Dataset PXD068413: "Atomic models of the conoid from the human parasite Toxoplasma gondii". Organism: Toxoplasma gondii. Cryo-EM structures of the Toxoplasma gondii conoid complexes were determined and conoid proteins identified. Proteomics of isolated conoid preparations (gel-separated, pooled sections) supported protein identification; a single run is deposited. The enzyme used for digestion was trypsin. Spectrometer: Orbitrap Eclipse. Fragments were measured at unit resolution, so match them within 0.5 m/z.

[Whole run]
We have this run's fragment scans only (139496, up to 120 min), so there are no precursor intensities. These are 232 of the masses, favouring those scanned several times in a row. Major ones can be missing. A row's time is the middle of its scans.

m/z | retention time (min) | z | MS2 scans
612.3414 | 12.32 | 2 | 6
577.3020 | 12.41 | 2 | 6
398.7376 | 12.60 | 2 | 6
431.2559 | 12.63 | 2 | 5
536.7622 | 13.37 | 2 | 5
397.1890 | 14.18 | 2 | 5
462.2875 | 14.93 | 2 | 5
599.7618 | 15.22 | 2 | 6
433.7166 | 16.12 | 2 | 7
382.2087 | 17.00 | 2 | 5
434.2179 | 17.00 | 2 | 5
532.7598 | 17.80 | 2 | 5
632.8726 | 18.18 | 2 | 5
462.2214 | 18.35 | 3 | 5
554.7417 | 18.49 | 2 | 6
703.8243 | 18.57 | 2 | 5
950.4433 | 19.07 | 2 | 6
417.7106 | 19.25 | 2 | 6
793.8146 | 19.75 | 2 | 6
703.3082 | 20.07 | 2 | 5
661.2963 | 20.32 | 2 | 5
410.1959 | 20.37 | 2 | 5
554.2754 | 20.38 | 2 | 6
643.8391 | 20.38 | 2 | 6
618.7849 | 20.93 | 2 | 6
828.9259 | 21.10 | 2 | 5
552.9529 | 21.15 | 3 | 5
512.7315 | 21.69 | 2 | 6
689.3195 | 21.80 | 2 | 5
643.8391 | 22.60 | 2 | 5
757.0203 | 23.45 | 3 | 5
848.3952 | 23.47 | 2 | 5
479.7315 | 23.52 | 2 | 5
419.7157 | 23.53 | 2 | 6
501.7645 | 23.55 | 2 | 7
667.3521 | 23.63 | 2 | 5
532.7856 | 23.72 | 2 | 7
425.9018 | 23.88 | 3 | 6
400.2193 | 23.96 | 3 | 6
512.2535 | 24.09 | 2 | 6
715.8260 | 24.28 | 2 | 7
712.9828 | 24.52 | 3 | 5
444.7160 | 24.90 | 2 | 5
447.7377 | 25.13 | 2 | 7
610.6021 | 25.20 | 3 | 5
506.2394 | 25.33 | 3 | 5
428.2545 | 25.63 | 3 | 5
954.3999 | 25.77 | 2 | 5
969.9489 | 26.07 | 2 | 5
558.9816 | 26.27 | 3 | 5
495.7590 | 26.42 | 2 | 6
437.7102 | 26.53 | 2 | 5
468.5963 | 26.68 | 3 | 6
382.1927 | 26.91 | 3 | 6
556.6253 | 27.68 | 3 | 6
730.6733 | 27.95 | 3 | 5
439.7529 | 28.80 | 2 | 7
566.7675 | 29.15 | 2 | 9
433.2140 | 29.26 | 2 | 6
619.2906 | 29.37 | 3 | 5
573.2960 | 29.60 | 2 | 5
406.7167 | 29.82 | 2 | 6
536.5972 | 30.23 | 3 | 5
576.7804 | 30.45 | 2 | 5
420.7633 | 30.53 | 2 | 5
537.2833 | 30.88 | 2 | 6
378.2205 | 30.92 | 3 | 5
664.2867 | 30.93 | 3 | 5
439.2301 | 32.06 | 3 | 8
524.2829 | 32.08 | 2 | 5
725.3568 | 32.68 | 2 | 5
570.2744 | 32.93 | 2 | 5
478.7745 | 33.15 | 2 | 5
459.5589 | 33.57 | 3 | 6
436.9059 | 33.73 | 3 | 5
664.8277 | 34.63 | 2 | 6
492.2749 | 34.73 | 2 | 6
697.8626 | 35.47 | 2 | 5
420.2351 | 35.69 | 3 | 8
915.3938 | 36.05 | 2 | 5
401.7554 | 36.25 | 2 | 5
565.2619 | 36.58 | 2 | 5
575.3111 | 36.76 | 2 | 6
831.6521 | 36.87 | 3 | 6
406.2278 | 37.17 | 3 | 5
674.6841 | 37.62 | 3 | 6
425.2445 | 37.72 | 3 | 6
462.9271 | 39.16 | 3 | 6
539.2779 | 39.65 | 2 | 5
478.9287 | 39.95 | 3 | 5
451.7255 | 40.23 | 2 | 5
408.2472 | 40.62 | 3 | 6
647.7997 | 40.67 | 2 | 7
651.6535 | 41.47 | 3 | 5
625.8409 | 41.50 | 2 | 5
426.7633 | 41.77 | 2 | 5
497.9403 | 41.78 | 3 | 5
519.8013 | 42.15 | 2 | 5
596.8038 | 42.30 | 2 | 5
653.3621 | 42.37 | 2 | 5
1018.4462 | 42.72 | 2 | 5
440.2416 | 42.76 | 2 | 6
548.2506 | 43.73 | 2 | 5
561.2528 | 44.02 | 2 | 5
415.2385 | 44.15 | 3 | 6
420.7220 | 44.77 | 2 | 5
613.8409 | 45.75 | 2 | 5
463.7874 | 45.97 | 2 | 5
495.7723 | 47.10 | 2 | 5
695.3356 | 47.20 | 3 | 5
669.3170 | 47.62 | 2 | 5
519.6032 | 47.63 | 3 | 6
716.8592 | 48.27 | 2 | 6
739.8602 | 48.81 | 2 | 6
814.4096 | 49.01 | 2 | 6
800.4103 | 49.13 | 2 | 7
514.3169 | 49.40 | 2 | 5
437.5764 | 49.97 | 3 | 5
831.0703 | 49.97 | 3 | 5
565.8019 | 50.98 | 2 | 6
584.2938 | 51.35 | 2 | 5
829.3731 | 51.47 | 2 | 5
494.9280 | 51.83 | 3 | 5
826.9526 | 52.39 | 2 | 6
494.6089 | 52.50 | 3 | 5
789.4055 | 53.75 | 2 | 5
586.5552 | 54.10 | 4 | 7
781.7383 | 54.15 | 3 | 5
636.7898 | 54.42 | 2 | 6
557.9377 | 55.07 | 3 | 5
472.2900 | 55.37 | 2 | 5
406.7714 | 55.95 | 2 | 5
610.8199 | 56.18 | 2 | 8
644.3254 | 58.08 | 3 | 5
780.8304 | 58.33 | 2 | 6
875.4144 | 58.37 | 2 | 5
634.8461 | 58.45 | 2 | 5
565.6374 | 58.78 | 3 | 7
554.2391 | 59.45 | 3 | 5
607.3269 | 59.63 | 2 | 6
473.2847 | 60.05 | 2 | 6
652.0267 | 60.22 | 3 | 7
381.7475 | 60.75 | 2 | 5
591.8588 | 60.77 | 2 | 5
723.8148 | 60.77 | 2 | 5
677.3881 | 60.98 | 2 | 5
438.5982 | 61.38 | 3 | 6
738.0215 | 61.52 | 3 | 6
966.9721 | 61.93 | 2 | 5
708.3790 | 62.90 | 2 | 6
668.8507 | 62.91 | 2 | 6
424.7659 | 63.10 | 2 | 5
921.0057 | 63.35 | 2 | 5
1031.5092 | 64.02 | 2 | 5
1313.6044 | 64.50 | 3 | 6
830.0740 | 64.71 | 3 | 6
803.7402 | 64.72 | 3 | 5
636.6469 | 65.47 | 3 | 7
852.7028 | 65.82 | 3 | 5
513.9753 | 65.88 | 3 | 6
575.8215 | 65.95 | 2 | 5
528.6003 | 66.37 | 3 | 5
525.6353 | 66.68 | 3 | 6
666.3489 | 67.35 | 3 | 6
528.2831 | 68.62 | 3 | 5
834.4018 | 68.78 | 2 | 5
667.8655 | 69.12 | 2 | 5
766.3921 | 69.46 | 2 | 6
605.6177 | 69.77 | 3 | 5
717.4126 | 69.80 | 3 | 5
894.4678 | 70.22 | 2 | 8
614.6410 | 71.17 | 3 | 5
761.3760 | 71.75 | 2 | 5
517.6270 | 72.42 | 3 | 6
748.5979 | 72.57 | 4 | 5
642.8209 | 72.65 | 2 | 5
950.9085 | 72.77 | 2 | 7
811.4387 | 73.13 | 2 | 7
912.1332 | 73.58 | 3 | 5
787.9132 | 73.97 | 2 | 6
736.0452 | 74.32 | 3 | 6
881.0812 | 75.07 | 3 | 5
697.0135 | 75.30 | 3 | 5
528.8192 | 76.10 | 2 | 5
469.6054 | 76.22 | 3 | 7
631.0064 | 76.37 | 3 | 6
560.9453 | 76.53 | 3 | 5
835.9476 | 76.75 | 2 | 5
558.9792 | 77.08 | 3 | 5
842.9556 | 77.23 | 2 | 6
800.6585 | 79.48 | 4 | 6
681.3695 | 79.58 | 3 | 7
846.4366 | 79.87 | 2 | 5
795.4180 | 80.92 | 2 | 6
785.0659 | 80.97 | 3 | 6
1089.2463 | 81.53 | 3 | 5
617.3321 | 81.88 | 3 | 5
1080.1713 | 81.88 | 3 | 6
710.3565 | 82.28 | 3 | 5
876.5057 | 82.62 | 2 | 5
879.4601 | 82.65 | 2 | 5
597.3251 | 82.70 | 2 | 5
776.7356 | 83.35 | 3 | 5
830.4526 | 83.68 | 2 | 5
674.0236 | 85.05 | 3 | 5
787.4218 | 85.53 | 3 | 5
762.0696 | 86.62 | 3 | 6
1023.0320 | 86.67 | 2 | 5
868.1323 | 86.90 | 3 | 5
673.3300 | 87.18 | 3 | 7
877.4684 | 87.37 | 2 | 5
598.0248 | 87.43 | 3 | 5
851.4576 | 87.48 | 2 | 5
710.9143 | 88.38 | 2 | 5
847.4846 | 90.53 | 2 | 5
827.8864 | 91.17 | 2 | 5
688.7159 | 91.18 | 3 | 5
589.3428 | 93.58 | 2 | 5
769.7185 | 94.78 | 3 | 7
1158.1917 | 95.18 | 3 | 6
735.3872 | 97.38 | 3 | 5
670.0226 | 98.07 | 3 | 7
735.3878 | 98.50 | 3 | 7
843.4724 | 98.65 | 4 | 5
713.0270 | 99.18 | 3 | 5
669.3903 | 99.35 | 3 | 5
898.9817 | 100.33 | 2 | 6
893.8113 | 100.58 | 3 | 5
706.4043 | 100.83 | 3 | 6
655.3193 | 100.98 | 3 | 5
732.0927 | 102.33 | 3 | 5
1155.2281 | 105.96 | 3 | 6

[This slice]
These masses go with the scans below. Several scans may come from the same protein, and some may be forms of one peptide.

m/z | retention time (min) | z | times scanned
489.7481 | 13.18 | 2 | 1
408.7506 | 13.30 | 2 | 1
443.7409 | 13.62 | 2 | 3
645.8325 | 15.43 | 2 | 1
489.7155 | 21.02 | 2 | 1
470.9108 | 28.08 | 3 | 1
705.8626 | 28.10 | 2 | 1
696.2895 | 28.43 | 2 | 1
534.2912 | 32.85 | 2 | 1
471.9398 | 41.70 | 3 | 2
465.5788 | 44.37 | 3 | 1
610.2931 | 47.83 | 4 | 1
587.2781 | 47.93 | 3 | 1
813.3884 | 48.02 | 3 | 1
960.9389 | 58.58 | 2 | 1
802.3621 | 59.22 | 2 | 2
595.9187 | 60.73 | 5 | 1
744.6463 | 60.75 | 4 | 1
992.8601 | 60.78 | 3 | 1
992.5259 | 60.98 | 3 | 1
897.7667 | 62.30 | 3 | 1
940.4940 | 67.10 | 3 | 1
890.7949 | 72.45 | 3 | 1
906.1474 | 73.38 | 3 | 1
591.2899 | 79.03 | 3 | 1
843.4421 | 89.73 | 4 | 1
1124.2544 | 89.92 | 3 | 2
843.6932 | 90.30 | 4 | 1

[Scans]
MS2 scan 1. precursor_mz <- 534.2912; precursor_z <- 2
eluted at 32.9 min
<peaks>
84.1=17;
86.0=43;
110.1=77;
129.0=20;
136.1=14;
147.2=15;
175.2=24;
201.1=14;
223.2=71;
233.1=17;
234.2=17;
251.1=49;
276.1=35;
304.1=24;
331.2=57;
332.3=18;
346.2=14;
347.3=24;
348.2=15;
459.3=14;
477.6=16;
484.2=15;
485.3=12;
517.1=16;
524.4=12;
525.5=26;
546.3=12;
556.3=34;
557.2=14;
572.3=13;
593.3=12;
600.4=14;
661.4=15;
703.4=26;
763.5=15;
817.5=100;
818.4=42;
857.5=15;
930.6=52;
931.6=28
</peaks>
Leading candidate: HLNFPNGIR
ID confidence: 99%
Source protein: 2-oxoglutarate dehydrogenase, mitochondrial (TGME49_244200, S8F732)
Annotation:
- 817.5: y7
- 223.2: a2
- 930.6: y8
- 251.1: b2
- 86.0: immonium L/I
- 818.4: y7 M+1
- 556.3: y5
- 931.6: y8 M+1
- 525.5: precursor-H2O(2+)
- 703.4: y6
- 175.2: y1
- 347.3: b3-H2O
- 233.1: b2-H2O
- 459.3: y4
- 557.2: y5 M+1

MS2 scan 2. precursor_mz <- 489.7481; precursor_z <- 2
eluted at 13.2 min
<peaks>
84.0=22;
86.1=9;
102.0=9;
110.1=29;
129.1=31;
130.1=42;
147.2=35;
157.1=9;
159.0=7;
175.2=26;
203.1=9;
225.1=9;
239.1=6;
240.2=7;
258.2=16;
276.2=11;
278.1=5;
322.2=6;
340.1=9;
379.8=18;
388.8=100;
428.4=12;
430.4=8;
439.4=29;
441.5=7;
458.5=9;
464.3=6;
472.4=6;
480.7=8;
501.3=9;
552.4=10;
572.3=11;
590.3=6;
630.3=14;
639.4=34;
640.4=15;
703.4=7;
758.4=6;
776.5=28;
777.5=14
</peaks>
Leading candidate: TTHSYLEK
ID confidence: 99%
Source protein: 2-oxoglutarate dehydrogenase, mitochondrial (TGME49_244200, S8F732)
Annotation:
- 388.8: y6(2+)
- 130.1: y1-NH3
- 147.2: y1
- 639.4: y5
- 129.1: y1-H2O
- 439.4: y7(2+)
- 110.1: immonium H
- 776.5: y6
- 175.2: a2
- 379.8: y6-H2O(2+)
- 258.2: y2-H2O
- 640.4: y5 M+1
- 777.5: y6 M+1
- 572.3: b5-H2O
- 276.2: y2
- 552.4: y4
- 203.1: b2
- 340.1: b3
- 86.1: immonium L/I
- 480.7: precursor-H2O(2+)
- 703.4: b6
- 758.4: y6-H2O
- 322.2: b3-H2O
- 590.3: b5

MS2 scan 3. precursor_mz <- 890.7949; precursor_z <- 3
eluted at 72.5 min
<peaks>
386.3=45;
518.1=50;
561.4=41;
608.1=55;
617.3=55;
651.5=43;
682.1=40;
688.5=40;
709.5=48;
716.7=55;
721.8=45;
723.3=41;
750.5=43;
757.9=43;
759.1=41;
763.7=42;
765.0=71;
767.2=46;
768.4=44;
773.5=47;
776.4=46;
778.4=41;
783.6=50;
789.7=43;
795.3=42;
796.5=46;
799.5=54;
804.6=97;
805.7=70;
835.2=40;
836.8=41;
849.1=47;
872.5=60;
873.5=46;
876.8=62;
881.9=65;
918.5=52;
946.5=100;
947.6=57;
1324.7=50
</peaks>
Leading candidate: VGGTIHIVVNNQIGFTTNPVDSSSGR with an M+1 precursor
ID confidence: 80%
Source protein: 2-oxoglutarate dehydrogenase, mitochondrial (TGME49_244200, S8F732), if the peptide is right
Annotation:
- 804.6: y8
- 876.8: b17(2+) or b9
- 918.5: y9
- 1324.7: y13
- 783.6: y15(2+)

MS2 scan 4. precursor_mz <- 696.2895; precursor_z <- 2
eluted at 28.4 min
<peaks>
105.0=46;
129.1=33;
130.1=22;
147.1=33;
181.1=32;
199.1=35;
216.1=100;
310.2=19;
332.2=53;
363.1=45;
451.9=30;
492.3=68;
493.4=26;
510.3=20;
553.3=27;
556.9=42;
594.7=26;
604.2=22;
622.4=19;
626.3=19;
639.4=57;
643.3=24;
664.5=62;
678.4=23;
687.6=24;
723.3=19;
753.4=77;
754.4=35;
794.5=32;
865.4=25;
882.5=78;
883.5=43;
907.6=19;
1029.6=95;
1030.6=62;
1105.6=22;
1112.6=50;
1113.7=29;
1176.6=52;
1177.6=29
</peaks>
Leading candidate: SQM[+15.9949]FENFC[+57.0215]GQK
ID confidence: 99%
Source protein: 2-oxoglutarate dehydrogenase, mitochondrial (TGME49_244200, S8F732)
Annotation:
- 216.1: b2
- 1029.6: y8
- 882.5: y7
- 753.4: y6
- 492.3: y4
- 1030.6: y8 M+1
- 639.4: y5
- 332.2: y3
- 1176.6: y9
- 363.1: b3
- 883.5: y7 M+1
- 754.4: y6 M+1
- 199.1: b2-NH3
- 147.1: y1
- 129.1: y1-H2O
- 1177.6: y9 M+1
- 493.4: y4 M+1
- 865.4: y7-NH3
- 687.6: precursor-H2O(2+)
- 510.3: b4
- 622.4: y5-NH3 or b5-NH3

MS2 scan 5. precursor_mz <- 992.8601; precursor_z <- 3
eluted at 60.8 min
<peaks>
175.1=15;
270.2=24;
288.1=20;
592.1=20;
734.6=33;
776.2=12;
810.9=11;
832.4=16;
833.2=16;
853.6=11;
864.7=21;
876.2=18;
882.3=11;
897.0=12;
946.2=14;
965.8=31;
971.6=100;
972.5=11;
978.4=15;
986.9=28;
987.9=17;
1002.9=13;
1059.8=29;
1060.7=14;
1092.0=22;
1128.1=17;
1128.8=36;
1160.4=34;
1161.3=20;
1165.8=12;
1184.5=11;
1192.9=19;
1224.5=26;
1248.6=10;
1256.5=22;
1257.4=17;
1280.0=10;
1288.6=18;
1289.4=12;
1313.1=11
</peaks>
Leading candidate: SSIIQQHNLQVIM[+15.9949]PSTPANTFHALRR with an M+1 precursor
ID confidence: 80%
Other contenders: SSIIQQHNLQVIM[+15.9949]PSTPAN[+0.9840]TFHALRR (confidence 10%)
Deamidation and a 13C precursor both add about 1 Da.
Source protein: 2-oxoglutarate dehydrogenase, mitochondrial (TGME49_244200, S8F732)
Annotation (first sequence):
- 1160.4: y20(2+)
- 734.6: y13(2+)
- 986.9: precursor-H2O(3+)
- 1224.5: y21(2+)
- 270.2: b3-H2O
- 1092.0: y19(2+)
- 864.7: y15(2+)
- 288.1: b3
- 592.1: y10(2+)
- 1288.6: y22(2+)
- 978.4: y17(2+)
- 175.1: y1 or b2
- 946.2: b17(2+)
- 1248.6: b11

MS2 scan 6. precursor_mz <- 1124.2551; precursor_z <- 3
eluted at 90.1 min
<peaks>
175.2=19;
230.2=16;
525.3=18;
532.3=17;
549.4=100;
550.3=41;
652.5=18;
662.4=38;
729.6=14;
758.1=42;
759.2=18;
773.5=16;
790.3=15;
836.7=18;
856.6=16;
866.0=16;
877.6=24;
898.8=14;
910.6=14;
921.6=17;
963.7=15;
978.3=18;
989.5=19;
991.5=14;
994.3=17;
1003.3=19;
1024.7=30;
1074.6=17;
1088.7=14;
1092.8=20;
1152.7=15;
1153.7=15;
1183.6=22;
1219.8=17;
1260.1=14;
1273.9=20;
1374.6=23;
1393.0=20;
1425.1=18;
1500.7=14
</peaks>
Leading candidate: VLPVILHGDASVAGQGVVYETLQM[+15.9949]SQLPNYR
ID confidence: 90%
Source protein: 2-oxoglutarate dehydrogenase, mitochondrial (TGME49_244200, S8F732)
Annotation:
- 549.4: y4
- 758.1: b16(2+)
- 550.3: y4 M+1
- 662.4: y5
- 1024.7: y8
- 877.6: y7
- 1003.3: b20(2+)
- 175.2: y1
- 994.3: b20-H2O(2+)
- 532.3: y4-NH3
- 773.5: y6-NH3
- 1152.7: y9
- 729.6: b15(2+)

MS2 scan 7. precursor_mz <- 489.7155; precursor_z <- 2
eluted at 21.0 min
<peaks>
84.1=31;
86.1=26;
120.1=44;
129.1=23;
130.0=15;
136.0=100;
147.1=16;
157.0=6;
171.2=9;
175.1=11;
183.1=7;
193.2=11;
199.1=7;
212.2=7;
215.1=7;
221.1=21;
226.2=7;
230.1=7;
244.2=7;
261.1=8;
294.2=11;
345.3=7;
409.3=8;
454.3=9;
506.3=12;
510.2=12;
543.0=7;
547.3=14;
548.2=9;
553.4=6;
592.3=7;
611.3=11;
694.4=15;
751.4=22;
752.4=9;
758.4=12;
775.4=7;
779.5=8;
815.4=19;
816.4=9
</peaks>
Leading candidate: YGFTTDM[+15.9949]K
ID confidence: 99%
Source protein: 2-oxoglutarate dehydrogenase, mitochondrial (TGME49_244200, S8F732)
Annotation:
- 120.1: immonium F
- 129.1: y1-H2O
- 221.1: b2
- 815.4: y7
- 147.1: y1
- 510.2: y4
- 758.4: y6
- 611.3: y5
- 294.2: y2
- 193.2: a2
- 816.4: y7 M+1
- 409.3: y3

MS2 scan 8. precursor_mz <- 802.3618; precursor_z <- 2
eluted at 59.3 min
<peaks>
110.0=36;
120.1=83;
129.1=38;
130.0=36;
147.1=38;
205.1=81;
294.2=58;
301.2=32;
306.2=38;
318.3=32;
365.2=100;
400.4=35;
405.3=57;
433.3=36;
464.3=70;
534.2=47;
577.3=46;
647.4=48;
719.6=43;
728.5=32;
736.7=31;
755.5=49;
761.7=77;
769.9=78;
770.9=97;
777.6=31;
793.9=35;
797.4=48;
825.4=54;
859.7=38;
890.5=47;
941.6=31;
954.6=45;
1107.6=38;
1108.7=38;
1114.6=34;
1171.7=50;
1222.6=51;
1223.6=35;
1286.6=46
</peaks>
Leading candidate: FGLDGC[+57.0215]ETM[+15.9949]IVAM[+15.9949]K
ID confidence: 99%
Source protein: 2-oxoglutarate dehydrogenase, mitochondrial (TGME49_244200, S8F732)
Annotation:
- 365.2: y3
- 205.1: b2
- 464.3: y4
- 294.2: y2
- 405.3: a4
- 825.4: y7
- 1171.7: y10
- 577.3: y5
- 1286.6: y11
- 954.6: y8
- 129.1: y1-H2O
- 147.1: y1
- 433.3: b4
- 1114.6: y9
- 318.3: b3

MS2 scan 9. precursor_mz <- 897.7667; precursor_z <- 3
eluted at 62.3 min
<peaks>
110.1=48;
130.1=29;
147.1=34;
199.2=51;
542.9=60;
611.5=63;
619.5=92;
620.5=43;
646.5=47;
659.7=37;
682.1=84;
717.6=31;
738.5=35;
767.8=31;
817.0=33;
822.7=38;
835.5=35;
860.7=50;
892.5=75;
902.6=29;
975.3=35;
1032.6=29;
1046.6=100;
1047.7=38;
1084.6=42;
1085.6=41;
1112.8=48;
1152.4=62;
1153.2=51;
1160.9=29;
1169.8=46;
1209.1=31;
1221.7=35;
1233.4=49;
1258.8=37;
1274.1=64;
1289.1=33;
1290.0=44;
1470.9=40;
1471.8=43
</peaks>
Leading candidate: ILQLC[+57.0215]DDREDVIHHENWELEK
ID confidence: 99%
Source protein: 2-oxoglutarate dehydrogenase, mitochondrial (TGME49_244200, S8F732)
Annotation:
- 611.5: y9(2+) or b5-NH3
- 1152.4: b18(2+)
- 542.9: y8(2+)
- 199.2: a2
- 1233.4: y19(2+)
- 110.1: immonium H
- 1112.8: y17(2+)
- 1290.0: y20(2+)
- 1471.8: b12 M+1
- 1084.6: y8
- 1470.9: b12
- 822.7: y19(3+)
- 1258.8: b10
- 1221.7: y9
- 975.3: y15(2+)
- 147.1: y1
- 717.6: y11(2+)
- 1032.6: y16(2+)
- 130.1: y1-NH3

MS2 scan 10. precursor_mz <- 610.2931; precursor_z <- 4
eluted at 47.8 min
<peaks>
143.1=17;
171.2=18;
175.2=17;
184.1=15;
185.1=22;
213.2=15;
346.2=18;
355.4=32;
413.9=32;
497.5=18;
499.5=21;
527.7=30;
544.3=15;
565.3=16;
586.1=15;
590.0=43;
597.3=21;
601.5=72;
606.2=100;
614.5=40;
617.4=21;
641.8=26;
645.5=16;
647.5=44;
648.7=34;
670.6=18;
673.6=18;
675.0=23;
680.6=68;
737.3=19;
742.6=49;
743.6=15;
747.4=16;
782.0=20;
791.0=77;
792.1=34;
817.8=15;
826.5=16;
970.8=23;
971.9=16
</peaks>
Leading candidate: QTGIVVM[+15.9949]LPHGYDGQGPEHSSGR
ID confidence: 99%
Source protein: 2-oxoglutarate dehydrogenase, mitochondrial (TGME49_244200, S8F732)
Annotation:
- 791.0: y15(2+)
- 680.6: y19(3+)
- 742.6: y14(2+)
- 647.5: y18(3+)
- 614.5: y17(3+)
- 413.9: y8(2+)
- 527.7: y15(3+)
- 970.8: y18(2+)
- 499.5: b5
- 782.0: y15-H2O(2+)
- 737.3: y21(3+)
- 673.6: y13(2+)
- 175.2: y1
- 565.3: y16(3+)
- 826.5: y8
- 645.5: y12(2+)
- 213.2: b2-NH3

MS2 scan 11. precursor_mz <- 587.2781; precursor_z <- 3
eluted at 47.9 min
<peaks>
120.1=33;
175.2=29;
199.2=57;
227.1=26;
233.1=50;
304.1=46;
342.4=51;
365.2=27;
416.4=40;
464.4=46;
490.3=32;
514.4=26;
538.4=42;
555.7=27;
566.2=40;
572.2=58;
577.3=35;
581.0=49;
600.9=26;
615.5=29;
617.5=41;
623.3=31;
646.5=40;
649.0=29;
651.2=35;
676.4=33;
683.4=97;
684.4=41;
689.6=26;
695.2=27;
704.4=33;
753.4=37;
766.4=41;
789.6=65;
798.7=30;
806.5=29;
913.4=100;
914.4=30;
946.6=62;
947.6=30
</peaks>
Relative to scan 8, the neutral mass is about 156.10 Da heavier. Shared peaks include scan 8's y3, y4 and y5.
Leading candidate: RFGLDGC[+57.0215]ETM[+15.9949]IVAM[+15.9949]K
ID confidence: 90%
Source protein: 2-oxoglutarate dehydrogenase, mitochondrial (TGME49_244200, S8F732)
Annotation:
- 464.4: y4
- 304.1: b2
- 646.5: b6
- 577.3: y5
- 120.1: immonium F
- 649.0: b11(2+)
- 806.5: b7
- 365.2: y3
- 689.6: b12-H2O(2+)

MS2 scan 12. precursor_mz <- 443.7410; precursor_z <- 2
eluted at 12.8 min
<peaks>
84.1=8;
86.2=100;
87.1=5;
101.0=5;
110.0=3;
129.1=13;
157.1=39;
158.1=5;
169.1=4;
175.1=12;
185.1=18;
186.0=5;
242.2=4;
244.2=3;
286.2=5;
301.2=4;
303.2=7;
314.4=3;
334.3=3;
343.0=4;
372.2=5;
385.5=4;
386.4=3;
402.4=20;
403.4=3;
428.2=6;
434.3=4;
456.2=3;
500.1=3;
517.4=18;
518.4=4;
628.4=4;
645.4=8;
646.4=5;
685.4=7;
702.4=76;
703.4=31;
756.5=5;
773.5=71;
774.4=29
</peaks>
Leading candidate: IAGQDVQR
ID confidence: 99%
Source protein: 2-oxoglutarate dehydrogenase, mitochondrial (TGME49_244200, S8F732)
Annotation:
- 702.4: y6
- 773.5: y7
- 157.1: a2 or y1-H2O
- 703.4: y6 M+1
- 774.4: y7 M+1
- 402.4: y3
- 185.1: b2
- 517.4: y4
- 175.1: y1
- 645.4: y5
- 685.4: y6-NH3
- 303.2: y2
- 286.2: y2-NH3
- 756.5: y7-NH3
- 628.4: y5-NH3
- 518.4: y4 M+1
- 242.2: b3
- 403.4: y3 M+1

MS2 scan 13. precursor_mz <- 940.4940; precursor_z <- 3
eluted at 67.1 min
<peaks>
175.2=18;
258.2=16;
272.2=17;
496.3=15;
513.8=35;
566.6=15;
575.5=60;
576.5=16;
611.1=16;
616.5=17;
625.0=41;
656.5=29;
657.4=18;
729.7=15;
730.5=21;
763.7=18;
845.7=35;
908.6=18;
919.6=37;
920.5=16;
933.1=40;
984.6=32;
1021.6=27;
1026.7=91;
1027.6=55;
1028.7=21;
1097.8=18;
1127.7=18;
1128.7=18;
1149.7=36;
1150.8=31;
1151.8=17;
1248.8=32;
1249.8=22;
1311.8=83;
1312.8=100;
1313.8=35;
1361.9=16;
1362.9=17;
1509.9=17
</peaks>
Leading candidate: SSIIQQHNLQVIM[+15.9949]PSTPANTFHALR
ID confidence: 90%
Source protein: 2-oxoglutarate dehydrogenase, mitochondrial (TGME49_244200, S8F732)
Annotation:
- 1026.7: y9
- 1311.8: y12
- 575.5: b10(2+)
- 1027.6: y9 M+1
- 625.0: b11(2+)
- 1149.7: b10
- 513.8: y9(2+)
- 1248.8: b11
- 1150.8: b10 M+1
- 656.5: y12(2+)
- 1021.6: b9
- 1249.8: b11 M+1
- 1127.7: y10
- 908.6: b8
- 175.2: y1 or b2
- 1362.9: b12 M+1
- 1361.9: b12
- 729.7: y13(2+)
- 496.3: y4
- 566.6: b10-H2O(2+)

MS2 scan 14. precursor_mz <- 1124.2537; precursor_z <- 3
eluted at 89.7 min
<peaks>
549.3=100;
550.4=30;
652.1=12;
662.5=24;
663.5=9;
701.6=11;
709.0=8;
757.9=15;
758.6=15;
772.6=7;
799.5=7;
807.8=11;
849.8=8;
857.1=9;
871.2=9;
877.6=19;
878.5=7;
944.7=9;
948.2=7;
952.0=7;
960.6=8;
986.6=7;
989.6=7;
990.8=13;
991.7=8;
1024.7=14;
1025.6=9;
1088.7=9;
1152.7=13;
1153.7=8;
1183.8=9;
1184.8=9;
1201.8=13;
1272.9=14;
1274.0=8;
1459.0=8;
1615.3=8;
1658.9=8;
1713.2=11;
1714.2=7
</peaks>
Same precursor as scan 6 and at about the same time. Recurring here: that scan's b16(2+), y4, y5, y7, y8 and y9.
Leading candidate: VLPVILHGDASVAGQGVVYETLQM[+15.9949]SQLPNYR
ID confidence: 90%
Source protein: 2-oxoglutarate dehydrogenase, mitochondrial (TGME49_244200, S8F732)
Annotation:
- 549.3: y4
- 550.4: y4 M+1
- 662.5: y5
- 877.6: y7
- 757.9: b16(2+)
- 1272.9: b13
- 1024.7: y8
- 1152.7: y9
- 1201.8: b12
- 807.8: b17(2+)
- 1713.2: b18
- 1183.8: b12-H2O
- 1025.6: y8 M+1
- 663.5: y5 M+1
- 857.1: b18(2+)
- 944.7: b9
- 1153.7: y9 M+1
- 1274.0: b13 M+1
- 1658.9: y13
- 1714.2: b18 M+1
- 878.5: y7 M+1
- 772.6: b7

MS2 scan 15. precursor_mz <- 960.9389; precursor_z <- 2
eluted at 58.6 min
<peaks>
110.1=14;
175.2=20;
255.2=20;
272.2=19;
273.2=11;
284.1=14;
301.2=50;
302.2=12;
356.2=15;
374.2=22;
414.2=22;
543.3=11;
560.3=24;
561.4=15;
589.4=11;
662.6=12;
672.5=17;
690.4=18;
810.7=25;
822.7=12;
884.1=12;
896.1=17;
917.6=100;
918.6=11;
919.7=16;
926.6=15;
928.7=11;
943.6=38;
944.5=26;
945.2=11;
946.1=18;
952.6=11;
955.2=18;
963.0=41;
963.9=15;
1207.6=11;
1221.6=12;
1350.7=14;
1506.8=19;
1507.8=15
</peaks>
Leading candidate: YHLGVEFDHFDADAQR with an M+1 precursor
ID confidence: 99%
Source protein: 2-oxoglutarate dehydrogenase, mitochondrial (TGME49_244200, S8F732)
Annotation:
- 301.2: b2
- 943.6: b8-H2O
- 944.5: b8-H2O M+1
- 810.7: y14(2+)
- 560.3: y5
- 374.2: y3
- 414.2: b3
- 175.2: y1
- 1506.8: y13
- 1507.8: y13 M+1
- 356.2: y3-H2O
- 284.1: b2-NH3
- 110.1: immonium H
- 1350.7: y11
- 1221.6: y10
- 543.3: y5-NH3

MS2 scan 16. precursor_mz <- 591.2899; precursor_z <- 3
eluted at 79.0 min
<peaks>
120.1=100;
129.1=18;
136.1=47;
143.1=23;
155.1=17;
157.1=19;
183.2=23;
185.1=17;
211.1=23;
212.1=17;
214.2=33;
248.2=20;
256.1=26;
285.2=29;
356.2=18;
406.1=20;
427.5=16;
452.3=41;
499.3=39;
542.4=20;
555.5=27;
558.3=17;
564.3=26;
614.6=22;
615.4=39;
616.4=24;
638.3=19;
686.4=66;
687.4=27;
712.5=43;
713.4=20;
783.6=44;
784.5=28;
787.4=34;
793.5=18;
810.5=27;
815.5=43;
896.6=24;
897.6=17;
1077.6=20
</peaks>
Leading candidate: GPTPAGTLDFEAYGFTK
ID confidence: 99%
Source protein: 2-oxoglutarate dehydrogenase, mitochondrial (TGME49_244200, S8F732)
Annotation:
- 120.1: immonium F
- 686.4: y6
- 136.1: immonium Y
- 815.5: y7
- 452.3: y4
- 615.4: y5
- 810.5: b9
- 687.4: y6 M+1
- 256.1: b3
- 564.3: b7-H2O
- 1077.6: y9
- 248.2: y2
- 129.1: y1-H2O
- 155.1: b2

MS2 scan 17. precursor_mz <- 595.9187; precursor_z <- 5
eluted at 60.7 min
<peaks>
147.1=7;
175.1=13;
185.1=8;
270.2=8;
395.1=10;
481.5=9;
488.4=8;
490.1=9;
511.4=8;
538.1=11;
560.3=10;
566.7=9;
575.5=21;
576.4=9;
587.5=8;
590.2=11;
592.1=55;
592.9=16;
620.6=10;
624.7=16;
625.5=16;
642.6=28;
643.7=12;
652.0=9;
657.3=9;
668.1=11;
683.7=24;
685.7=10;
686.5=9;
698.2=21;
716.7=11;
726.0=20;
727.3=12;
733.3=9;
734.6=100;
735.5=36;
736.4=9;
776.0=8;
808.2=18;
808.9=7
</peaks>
Against scan 13, the neutral mass is about 156.10 Da heavier. Recurring here: scan 13's b10(2+). Moved by the same mass, divided by the ion's charge: scan 13's y12(2+) to 734.6 (y13(2+) here), y13(2+) to 808.2 (y14(2+) here).
Leading candidate: SSIIQQHNLQVIM[+15.9949]PSTPANTFHALRR
ID confidence: 90%
Source protein: 2-oxoglutarate dehydrogenase, mitochondrial (TGME49_244200, S8F732)
Annotation:
- 734.6: y13(2+)
- 642.6: y11(2+)
- 575.5: b10(2+)
- 808.2: y14(2+)
- 175.1: y1 or b2
- 490.1: y13(3+)
- 657.3: b6
- 511.4: b9(2+) or b5-H2O
- 270.2: b3-H2O
- 147.1: a2

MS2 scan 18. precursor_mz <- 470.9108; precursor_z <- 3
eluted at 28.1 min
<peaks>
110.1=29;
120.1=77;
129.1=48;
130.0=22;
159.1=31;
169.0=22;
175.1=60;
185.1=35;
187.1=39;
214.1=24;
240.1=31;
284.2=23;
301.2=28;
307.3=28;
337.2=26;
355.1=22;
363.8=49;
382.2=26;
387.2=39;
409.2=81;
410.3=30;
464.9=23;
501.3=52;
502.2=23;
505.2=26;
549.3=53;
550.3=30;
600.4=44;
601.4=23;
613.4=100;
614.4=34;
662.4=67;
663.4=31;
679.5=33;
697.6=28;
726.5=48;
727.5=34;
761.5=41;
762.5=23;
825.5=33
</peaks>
Leading candidate: EGVNSVVIGM[+15.9949]PHR
ID confidence: 99%
Source protein: 2-oxoglutarate dehydrogenase, mitochondrial (TGME49_244200, S8F732)
Annotation:
- 613.4: y5
- 409.2: y3
- 175.1: y1
- 363.8: y6(2+)
- 726.5: y6
- 187.1: b2
- 614.4: y5 M+1
- 825.5: y7
- 159.1: a2
- 410.3: y3 M+1
- 110.1: immonium H
- 307.3: y5(2+)
- 382.2: b4-H2O

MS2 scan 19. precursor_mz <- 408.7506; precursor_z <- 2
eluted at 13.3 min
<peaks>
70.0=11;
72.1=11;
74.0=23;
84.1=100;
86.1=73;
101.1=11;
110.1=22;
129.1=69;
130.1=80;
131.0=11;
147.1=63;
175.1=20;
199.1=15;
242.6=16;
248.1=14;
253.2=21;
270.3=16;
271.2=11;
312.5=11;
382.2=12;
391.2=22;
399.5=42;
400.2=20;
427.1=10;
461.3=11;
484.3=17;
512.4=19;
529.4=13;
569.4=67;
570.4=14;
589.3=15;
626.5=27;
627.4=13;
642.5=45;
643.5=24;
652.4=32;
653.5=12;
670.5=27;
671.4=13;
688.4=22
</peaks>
Leading candidate: LRELGTK
ID confidence: 98%
Source protein: 2-oxoglutarate dehydrogenase, mitochondrial (TGME49_244200, S8F732)
Annotation:
- 129.1: y1-H2O
- 569.4: b5
- 147.1: y1
- 652.4: b6-H2O
- 670.5: b6
- 253.2: b2-NH3
- 512.4: b4
- 270.3: b2
- 248.1: y2
- 570.4: b5 M+1
- 671.4: b6 M+1
- 529.4: y5-H2O
- 653.5: b6-H2O M+1
- 382.2: b3-NH3

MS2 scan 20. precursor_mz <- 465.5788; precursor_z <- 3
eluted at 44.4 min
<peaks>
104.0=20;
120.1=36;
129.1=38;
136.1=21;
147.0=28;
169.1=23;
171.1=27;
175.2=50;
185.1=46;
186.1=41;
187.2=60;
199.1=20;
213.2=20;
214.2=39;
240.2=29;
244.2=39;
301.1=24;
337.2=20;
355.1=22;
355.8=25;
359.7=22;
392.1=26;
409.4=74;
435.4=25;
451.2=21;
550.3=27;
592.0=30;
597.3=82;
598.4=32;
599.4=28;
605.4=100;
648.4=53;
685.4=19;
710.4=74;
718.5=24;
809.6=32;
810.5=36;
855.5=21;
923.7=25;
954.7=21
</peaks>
Against scan 18, this peptide measures about 16.00 Da lighter. Recurring here: scan 18's b2, y1 and y3. Shifted by that mass, divided by the ion's charge: scan 18's y5 to 597.3, y6 to 710.4, y6(2+) to 355.8, y7 to 809.6.
Leading candidate: EGVNSVVIGMPHR
ID confidence: 99%
Source protein: 2-oxoglutarate dehydrogenase, mitochondrial (TGME49_244200, S8F732)
Annotation:
- 597.3: y5
- 710.4: y6
- 409.4: y3
- 187.2: b2
- 175.2: y1
- 598.4: y5 M+1
- 809.6: y7
- 355.8: y6(2+)
- 169.1: b2-H2O
- 855.5: b9
- 104.0: immonium M
- 685.4: b7

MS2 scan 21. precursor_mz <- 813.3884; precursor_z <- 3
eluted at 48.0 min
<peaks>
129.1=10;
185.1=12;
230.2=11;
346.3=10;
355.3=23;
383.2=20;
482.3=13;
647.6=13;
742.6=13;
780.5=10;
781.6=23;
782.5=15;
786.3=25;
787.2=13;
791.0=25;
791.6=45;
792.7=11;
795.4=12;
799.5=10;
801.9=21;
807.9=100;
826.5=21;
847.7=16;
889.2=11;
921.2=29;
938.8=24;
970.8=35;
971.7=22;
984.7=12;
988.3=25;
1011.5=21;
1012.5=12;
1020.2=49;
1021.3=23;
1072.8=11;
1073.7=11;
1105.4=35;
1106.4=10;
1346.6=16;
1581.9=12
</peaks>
The same neutral mass as scan 10, at another charge and at about the same time. The peaks in common include that scan's y14(2+), y15(2+), y18(2+) and y18(3+).
Leading candidate: QTGIVVM[+15.9949]LPHGYDGQGPEHSSGR
ID confidence: 90%
Source protein: 2-oxoglutarate dehydrogenase, mitochondrial (TGME49_244200, S8F732)
Annotation:
- 807.9: precursor-H2O(3+)
- 1020.2: y19(2+)
- 970.8: y18(2+)
- 1105.4: y21(2+)
- 921.2: y17(2+)
- 791.0: y15(2+)
- 1011.5: y10
- 826.5: y8 or b16-H2O(2+)
- 383.2: b4-NH3
- 847.7: y16(2+)
- 1346.6: y13
- 647.6: y18(3+)
- 742.6: y14(2+)
- 482.3: b5-NH3
- 1012.5: y10 M+1
- 230.2: b2

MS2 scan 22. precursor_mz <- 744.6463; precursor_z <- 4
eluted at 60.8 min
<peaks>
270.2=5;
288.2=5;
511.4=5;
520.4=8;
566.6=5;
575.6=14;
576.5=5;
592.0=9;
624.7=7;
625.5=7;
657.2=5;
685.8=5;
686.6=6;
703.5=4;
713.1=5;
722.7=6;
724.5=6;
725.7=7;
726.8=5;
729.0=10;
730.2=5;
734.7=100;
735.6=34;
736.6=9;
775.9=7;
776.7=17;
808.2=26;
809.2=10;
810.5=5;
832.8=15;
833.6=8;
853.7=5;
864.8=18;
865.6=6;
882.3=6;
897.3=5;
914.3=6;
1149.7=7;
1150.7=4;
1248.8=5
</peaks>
The same neutral mass as scan 17, at another charge and at about the same time. Recurring here: that scan's b6, b10(2+), y13(2+) and y14(2+).
Leading candidate: SSIIQQHNLQVIM[+15.9949]PSTPANTFHALRR
ID confidence: 90%
Source protein: 2-oxoglutarate dehydrogenase, mitochondrial (TGME49_244200, S8F732)
Annotation:
- 734.7: y13(2+)
- 808.2: y14(2+)
- 864.8: y15(2+)
- 575.6: b10(2+)
- 592.0: y10(2+)
- 1149.7: b10
- 914.3: y16(2+)
- 657.2: b6
- 1248.8: b11
- 270.2: b3-H2O
- 288.2: b3
- 685.8: y12(2+)
- 1150.7: b10 M+1

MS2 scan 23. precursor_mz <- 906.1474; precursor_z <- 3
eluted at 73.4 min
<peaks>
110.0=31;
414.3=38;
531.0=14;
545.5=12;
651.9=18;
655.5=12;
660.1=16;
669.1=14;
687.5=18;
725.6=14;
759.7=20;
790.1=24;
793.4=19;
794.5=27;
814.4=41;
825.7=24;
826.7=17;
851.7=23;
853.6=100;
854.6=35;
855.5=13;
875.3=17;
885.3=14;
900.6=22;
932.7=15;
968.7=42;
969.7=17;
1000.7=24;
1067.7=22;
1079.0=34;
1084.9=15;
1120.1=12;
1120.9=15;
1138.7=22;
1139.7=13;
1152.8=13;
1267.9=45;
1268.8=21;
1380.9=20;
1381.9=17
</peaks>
Leading candidate: YIHM[+15.9949]GVLANPSHLEAVDPLVIGQAR
ID confidence: 90%
Source protein: 2-oxoglutarate dehydrogenase, mitochondrial (TGME49_244200, S8F732)
Annotation:
- 853.6: y8
- 1267.9: y12
- 968.7: y9
- 814.4: y23(3+)
- 414.3: b3
- 854.6: y8 M+1
- 1079.0: y21(2+)
- 110.0: immonium H
- 790.1: b14(2+)
- 825.7: b15(2+)
- 1000.7: y19(2+)
- 851.7: y16(2+)
- 1067.7: y10
- 1138.7: y11
- 1268.8: y12 M+1
- 759.7: y14(2+)
- 1380.9: y13
- 875.3: b16(2+)
- 969.7: y9 M+1
- 1381.9: y13 M+1
- 660.1: b12-H2O(2+)
- 932.7: b17(2+)
- 669.1: b12(2+)
- 725.6: b13(2+)
- 1139.7: y11 M+1

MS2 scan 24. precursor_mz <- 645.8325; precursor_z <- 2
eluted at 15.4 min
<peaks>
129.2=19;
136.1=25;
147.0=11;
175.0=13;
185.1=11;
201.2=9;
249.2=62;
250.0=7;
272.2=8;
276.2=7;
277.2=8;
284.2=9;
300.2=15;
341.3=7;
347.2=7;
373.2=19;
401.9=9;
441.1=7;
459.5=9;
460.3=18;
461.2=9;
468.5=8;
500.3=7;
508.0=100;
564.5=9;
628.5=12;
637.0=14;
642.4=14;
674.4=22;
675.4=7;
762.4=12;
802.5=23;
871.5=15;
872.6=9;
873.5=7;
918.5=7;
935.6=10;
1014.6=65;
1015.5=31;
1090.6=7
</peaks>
Leading candidate: YIPDKTAEPEK
ID confidence: 99%
Source protein: 2-oxoglutarate dehydrogenase, mitochondrial (TGME49_244200, S8F732)
Annotation:
- 508.0: y9(2+)
- 1014.6: y9
- 249.2: a2
- 802.5: y7
- 674.4: y6
- 129.2: y1-H2O
- 373.2: y3
- 637.0: precursor-H2O(2+)
- 147.0: y1
- 564.5: y10(2+)
- 401.9: y7(2+)
- 459.5: y8(2+)
- 277.2: b2
- 276.2: y2
- 675.4: y6 M+1
- 918.5: b8

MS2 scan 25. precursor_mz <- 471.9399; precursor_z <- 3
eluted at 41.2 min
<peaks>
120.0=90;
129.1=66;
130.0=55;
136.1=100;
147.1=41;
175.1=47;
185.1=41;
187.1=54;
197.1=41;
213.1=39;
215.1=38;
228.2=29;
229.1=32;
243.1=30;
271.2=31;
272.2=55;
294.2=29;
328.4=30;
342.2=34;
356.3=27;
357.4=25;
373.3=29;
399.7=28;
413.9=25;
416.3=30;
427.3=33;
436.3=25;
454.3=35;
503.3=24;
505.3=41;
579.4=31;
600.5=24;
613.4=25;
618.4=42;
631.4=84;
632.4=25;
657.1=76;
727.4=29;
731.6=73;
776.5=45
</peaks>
Leading candidate: not identified

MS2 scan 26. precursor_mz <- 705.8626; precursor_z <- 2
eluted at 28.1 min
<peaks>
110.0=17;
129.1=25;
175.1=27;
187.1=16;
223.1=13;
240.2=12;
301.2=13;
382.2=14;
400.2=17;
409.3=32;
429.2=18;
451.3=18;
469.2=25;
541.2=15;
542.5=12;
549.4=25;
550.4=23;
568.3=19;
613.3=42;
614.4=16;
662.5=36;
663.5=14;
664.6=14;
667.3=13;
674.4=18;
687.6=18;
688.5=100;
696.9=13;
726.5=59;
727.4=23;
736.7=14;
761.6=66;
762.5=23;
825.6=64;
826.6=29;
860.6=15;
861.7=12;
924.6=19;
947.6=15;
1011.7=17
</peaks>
The same neutral mass as scan 18, in a different charge state and at about the same time. Shared peaks include that scan's b2, y1, y3, y5, y6 and y7.
Leading candidate: EGVNSVVIGM[+15.9949]PHR
ID confidence: 99%
Source protein: 2-oxoglutarate dehydrogenase, mitochondrial (TGME49_244200, S8F732)
Annotation:
- 825.6: y7
- 726.5: y6
- 613.3: y5
- 409.3: y3
- 826.6: y7 M+1
- 175.1: y1
- 469.2: b5-H2O
- 727.4: y6 M+1
- 924.6: y8
- 568.3: b6-H2O
- 110.0: immonium H
- 400.2: b4
- 1011.7: y9
- 614.4: y5 M+1
- 187.1: b2
- 382.2: b4-H2O
- 696.9: precursor-H2O(2+)
- 667.3: b7-H2O

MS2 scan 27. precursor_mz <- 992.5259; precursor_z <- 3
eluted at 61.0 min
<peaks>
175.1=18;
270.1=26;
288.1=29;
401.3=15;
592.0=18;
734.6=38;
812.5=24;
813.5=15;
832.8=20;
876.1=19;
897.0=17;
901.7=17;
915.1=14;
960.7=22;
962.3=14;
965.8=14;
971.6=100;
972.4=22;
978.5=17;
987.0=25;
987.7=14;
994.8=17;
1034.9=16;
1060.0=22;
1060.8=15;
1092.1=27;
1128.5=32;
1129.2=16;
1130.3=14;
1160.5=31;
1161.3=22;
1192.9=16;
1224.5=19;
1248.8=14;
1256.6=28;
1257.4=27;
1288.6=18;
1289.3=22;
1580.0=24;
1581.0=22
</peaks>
The same neutral mass as scan 22, at another charge and at about the same time. Recurring here: that scan's b3, b11, y10(2+) and y13(2+).
Leading candidate: SSIIQQHNLQVIM[+15.9949]PSTPANTFHALRR
ID confidence: 90%
Source protein: 2-oxoglutarate dehydrogenase, mitochondrial (TGME49_244200, S8F732)
Annotation:
- 734.6: y13(2+)
- 1160.5: y20(2+)
- 288.1: b3
- 1092.1: y19(2+)
- 270.1: b3-H2O
- 1224.5: y21(2+)
- 592.0: y10(2+)
- 1288.6: y22(2+)
- 175.1: y1 or b2
- 897.0: y23(3+)
- 978.5: y17(2+)
- 1034.9: y18(2+)
- 401.3: b4
- 1248.8: b11

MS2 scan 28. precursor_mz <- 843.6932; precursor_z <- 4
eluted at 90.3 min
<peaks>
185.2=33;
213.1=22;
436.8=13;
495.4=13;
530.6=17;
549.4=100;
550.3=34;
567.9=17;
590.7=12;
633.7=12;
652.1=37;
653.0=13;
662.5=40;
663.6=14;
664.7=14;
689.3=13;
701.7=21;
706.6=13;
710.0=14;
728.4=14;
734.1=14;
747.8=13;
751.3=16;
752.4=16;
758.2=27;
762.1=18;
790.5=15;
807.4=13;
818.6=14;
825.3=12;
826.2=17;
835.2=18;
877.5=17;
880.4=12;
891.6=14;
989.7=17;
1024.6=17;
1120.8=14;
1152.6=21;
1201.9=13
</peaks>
Leading candidate: VLPVILHGDASVAGQGVVYETLQM[+15.9949]SQLPNYR with an M+1 precursor
ID confidence: 90%
Source protein: 2-oxoglutarate dehydrogenase, mitochondrial (TGME49_244200, S8F732)
Annotation:
- 549.4: y4
- 662.5: y5
- 550.3: y4 M+1
- 185.2: a2
- 758.2: b16(2+)
- 213.1: b2
- 1152.6: y9
- 1024.6: y8
- 877.5: y7
- 790.5: y6
- 663.6: y5 M+1
- 807.4: b17(2+)

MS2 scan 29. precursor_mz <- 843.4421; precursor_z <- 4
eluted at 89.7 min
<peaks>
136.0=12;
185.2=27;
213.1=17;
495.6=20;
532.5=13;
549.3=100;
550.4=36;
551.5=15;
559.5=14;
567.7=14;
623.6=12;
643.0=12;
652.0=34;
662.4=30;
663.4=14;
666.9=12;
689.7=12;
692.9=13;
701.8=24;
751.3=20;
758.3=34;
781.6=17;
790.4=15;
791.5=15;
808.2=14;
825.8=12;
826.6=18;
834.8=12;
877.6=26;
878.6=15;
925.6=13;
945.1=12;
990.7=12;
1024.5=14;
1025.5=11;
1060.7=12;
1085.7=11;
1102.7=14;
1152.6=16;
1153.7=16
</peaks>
The same neutral mass as scan 14, at another charge and at about the same time. The peaks in common include that scan's b16(2+), y4, y5, y7, y8 and y9.
Leading candidate: VLPVILHGDASVAGQGVVYETLQM[+15.9949]SQLPNYR
ID confidence: 90%
Source protein: 2-oxoglutarate dehydrogenase, mitochondrial (TGME49_244200, S8F732)
Annotation:
- 549.3: y4
- 550.4: y4 M+1
- 758.3: b16(2+)
- 662.4: y5
- 185.2: a2
- 877.6: y7
- 213.1: b2
- 1152.6: y9
- 790.4: y6
- 878.6: y7 M+1
- 1102.7: b11
- 1024.5: y8
- 663.4: y5 M+1
- 136.0: immonium Y
- 1085.7: y19(2+)
- 1025.5: y8 M+1

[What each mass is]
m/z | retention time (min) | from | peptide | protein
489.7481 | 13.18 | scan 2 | TTHSYLEK | 2-oxoglutarate dehydrogenase, mitochondrial (S8F732)
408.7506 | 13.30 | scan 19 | LRELGTK | 2-oxoglutarate dehydrogenase, mitochondrial (S8F732)
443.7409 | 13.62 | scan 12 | IAGQDVQR | 2-oxoglutarate dehydrogenase, mitochondrial (S8F732)
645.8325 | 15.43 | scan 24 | YIPDKTAEPEK | 2-oxoglutarate dehydrogenase, mitochondrial (S8F732)
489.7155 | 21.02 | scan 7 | YGFTTDM[+15.9949]K | 2-oxoglutarate dehydrogenase, mitochondrial (S8F732)
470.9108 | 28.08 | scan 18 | EGVNSVVIGM[+15.9949]PHR | 2-oxoglutarate dehydrogenase, mitochondrial (S8F732)
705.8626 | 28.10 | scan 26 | EGVNSVVIGM[+15.9949]PHR | 2-oxoglutarate dehydrogenase, mitochondrial (S8F732)
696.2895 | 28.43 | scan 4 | SQM[+15.9949]FENFC[+57.0215]GQK | 2-oxoglutarate dehydrogenase, mitochondrial (S8F732)
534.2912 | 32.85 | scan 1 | HLNFPNGIR | 2-oxoglutarate dehydrogenase, mitochondrial (S8F732)
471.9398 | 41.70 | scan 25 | unassigned | -
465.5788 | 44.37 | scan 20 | EGVNSVVIGMPHR | 2-oxoglutarate dehydrogenase, mitochondrial (S8F732)
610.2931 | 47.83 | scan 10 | QTGIVVM[+15.9949]LPHGYDGQGPEHSSGR | 2-oxoglutarate dehydrogenase, mitochondrial (S8F732)
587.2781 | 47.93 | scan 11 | RFGLDGC[+57.0215]ETM[+15.9949]IVAM[+15.9949]K | 2-oxoglutarate dehydrogenase, mitochondrial (S8F732)
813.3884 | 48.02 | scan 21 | QTGIVVM[+15.9949]LPHGYDGQGPEHSSGR | 2-oxoglutarate dehydrogenase, mitochondrial (S8F732)
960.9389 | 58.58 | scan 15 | YHLGVEFDHFDADAQR with an M+1 precursor | 2-oxoglutarate dehydrogenase, mitochondrial (S8F732)
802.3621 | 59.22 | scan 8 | FGLDGC[+57.0215]ETM[+15.9949]IVAM[+15.9949]K | 2-oxoglutarate dehydrogenase, mitochondrial (S8F732)
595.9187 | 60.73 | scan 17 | SSIIQQHNLQVIM[+15.9949]PSTPANTFHALRR | 2-oxoglutarate dehydrogenase, mitochondrial (S8F732)
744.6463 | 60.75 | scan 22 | SSIIQQHNLQVIM[+15.9949]PSTPANTFHALRR | 2-oxoglutarate dehydrogenase, mitochondrial (S8F732)
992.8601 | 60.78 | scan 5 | SSIIQQHNLQVIM[+15.9949]PSTPANTFHALRR with an M+1 precursor (uncertain) | 2-oxoglutarate dehydrogenase, mitochondrial (S8F732)
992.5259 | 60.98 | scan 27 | SSIIQQHNLQVIM[+15.9949]PSTPANTFHALRR | 2-oxoglutarate dehydrogenase, mitochondrial (S8F732)
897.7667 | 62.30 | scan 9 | ILQLC[+57.0215]DDREDVIHHENWELEK | 2-oxoglutarate dehydrogenase, mitochondrial (S8F732)
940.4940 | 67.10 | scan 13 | SSIIQQHNLQVIM[+15.9949]PSTPANTFHALR | 2-oxoglutarate dehydrogenase, mitochondrial (S8F732)
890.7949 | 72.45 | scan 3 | VGGTIHIVVNNQIGFTTNPVDSSSGR with an M+1 precursor (uncertain) | 2-oxoglutarate dehydrogenase, mitochondrial (S8F732), if the peptide is right
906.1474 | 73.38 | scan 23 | YIHM[+15.9949]GVLANPSHLEAVDPLVIGQAR | 2-oxoglutarate dehydrogenase, mitochondrial (S8F732)
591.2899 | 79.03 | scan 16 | GPTPAGTLDFEAYGFTK | 2-oxoglutarate dehydrogenase, mitochondrial (S8F732)
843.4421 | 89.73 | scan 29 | VLPVILHGDASVAGQGVVYETLQM[+15.9949]SQLPNYR | 2-oxoglutarate dehydrogenase, mitochondrial (S8F732)
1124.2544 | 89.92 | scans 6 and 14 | VLPVILHGDASVAGQGVVYETLQM[+15.9949]SQLPNYR | 2-oxoglutarate dehydrogenase, mitochondrial (S8F732)
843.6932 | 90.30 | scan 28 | VLPVILHGDASVAGQGVVYETLQM[+15.9949]SQLPNYR with an M+1 precursor | 2-oxoglutarate dehydrogenase, mitochondrial (S8F732)

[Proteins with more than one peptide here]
- Scans 1, 2, 4, 5, 6, 7, 8, 9, 10, 11, 12, 13, 14, 15, 16, 17, 18, 19, 20, 21, 22, 23, 24, 26, 27, 28 and 29: 18 peptides of 2-oxoglutarate dehydrogenase, mitochondrial (TGME49_244200, S8F732). These scans cover residues 229-245, 313-320, 330-340, 346-360, 369-381, 421-461, 475-505, 682-688, 744-751, 844-866, 870-916, 956-966, 1055-1063 and 1101-1108 of its 1116 residues. Scan 3 may belong here too.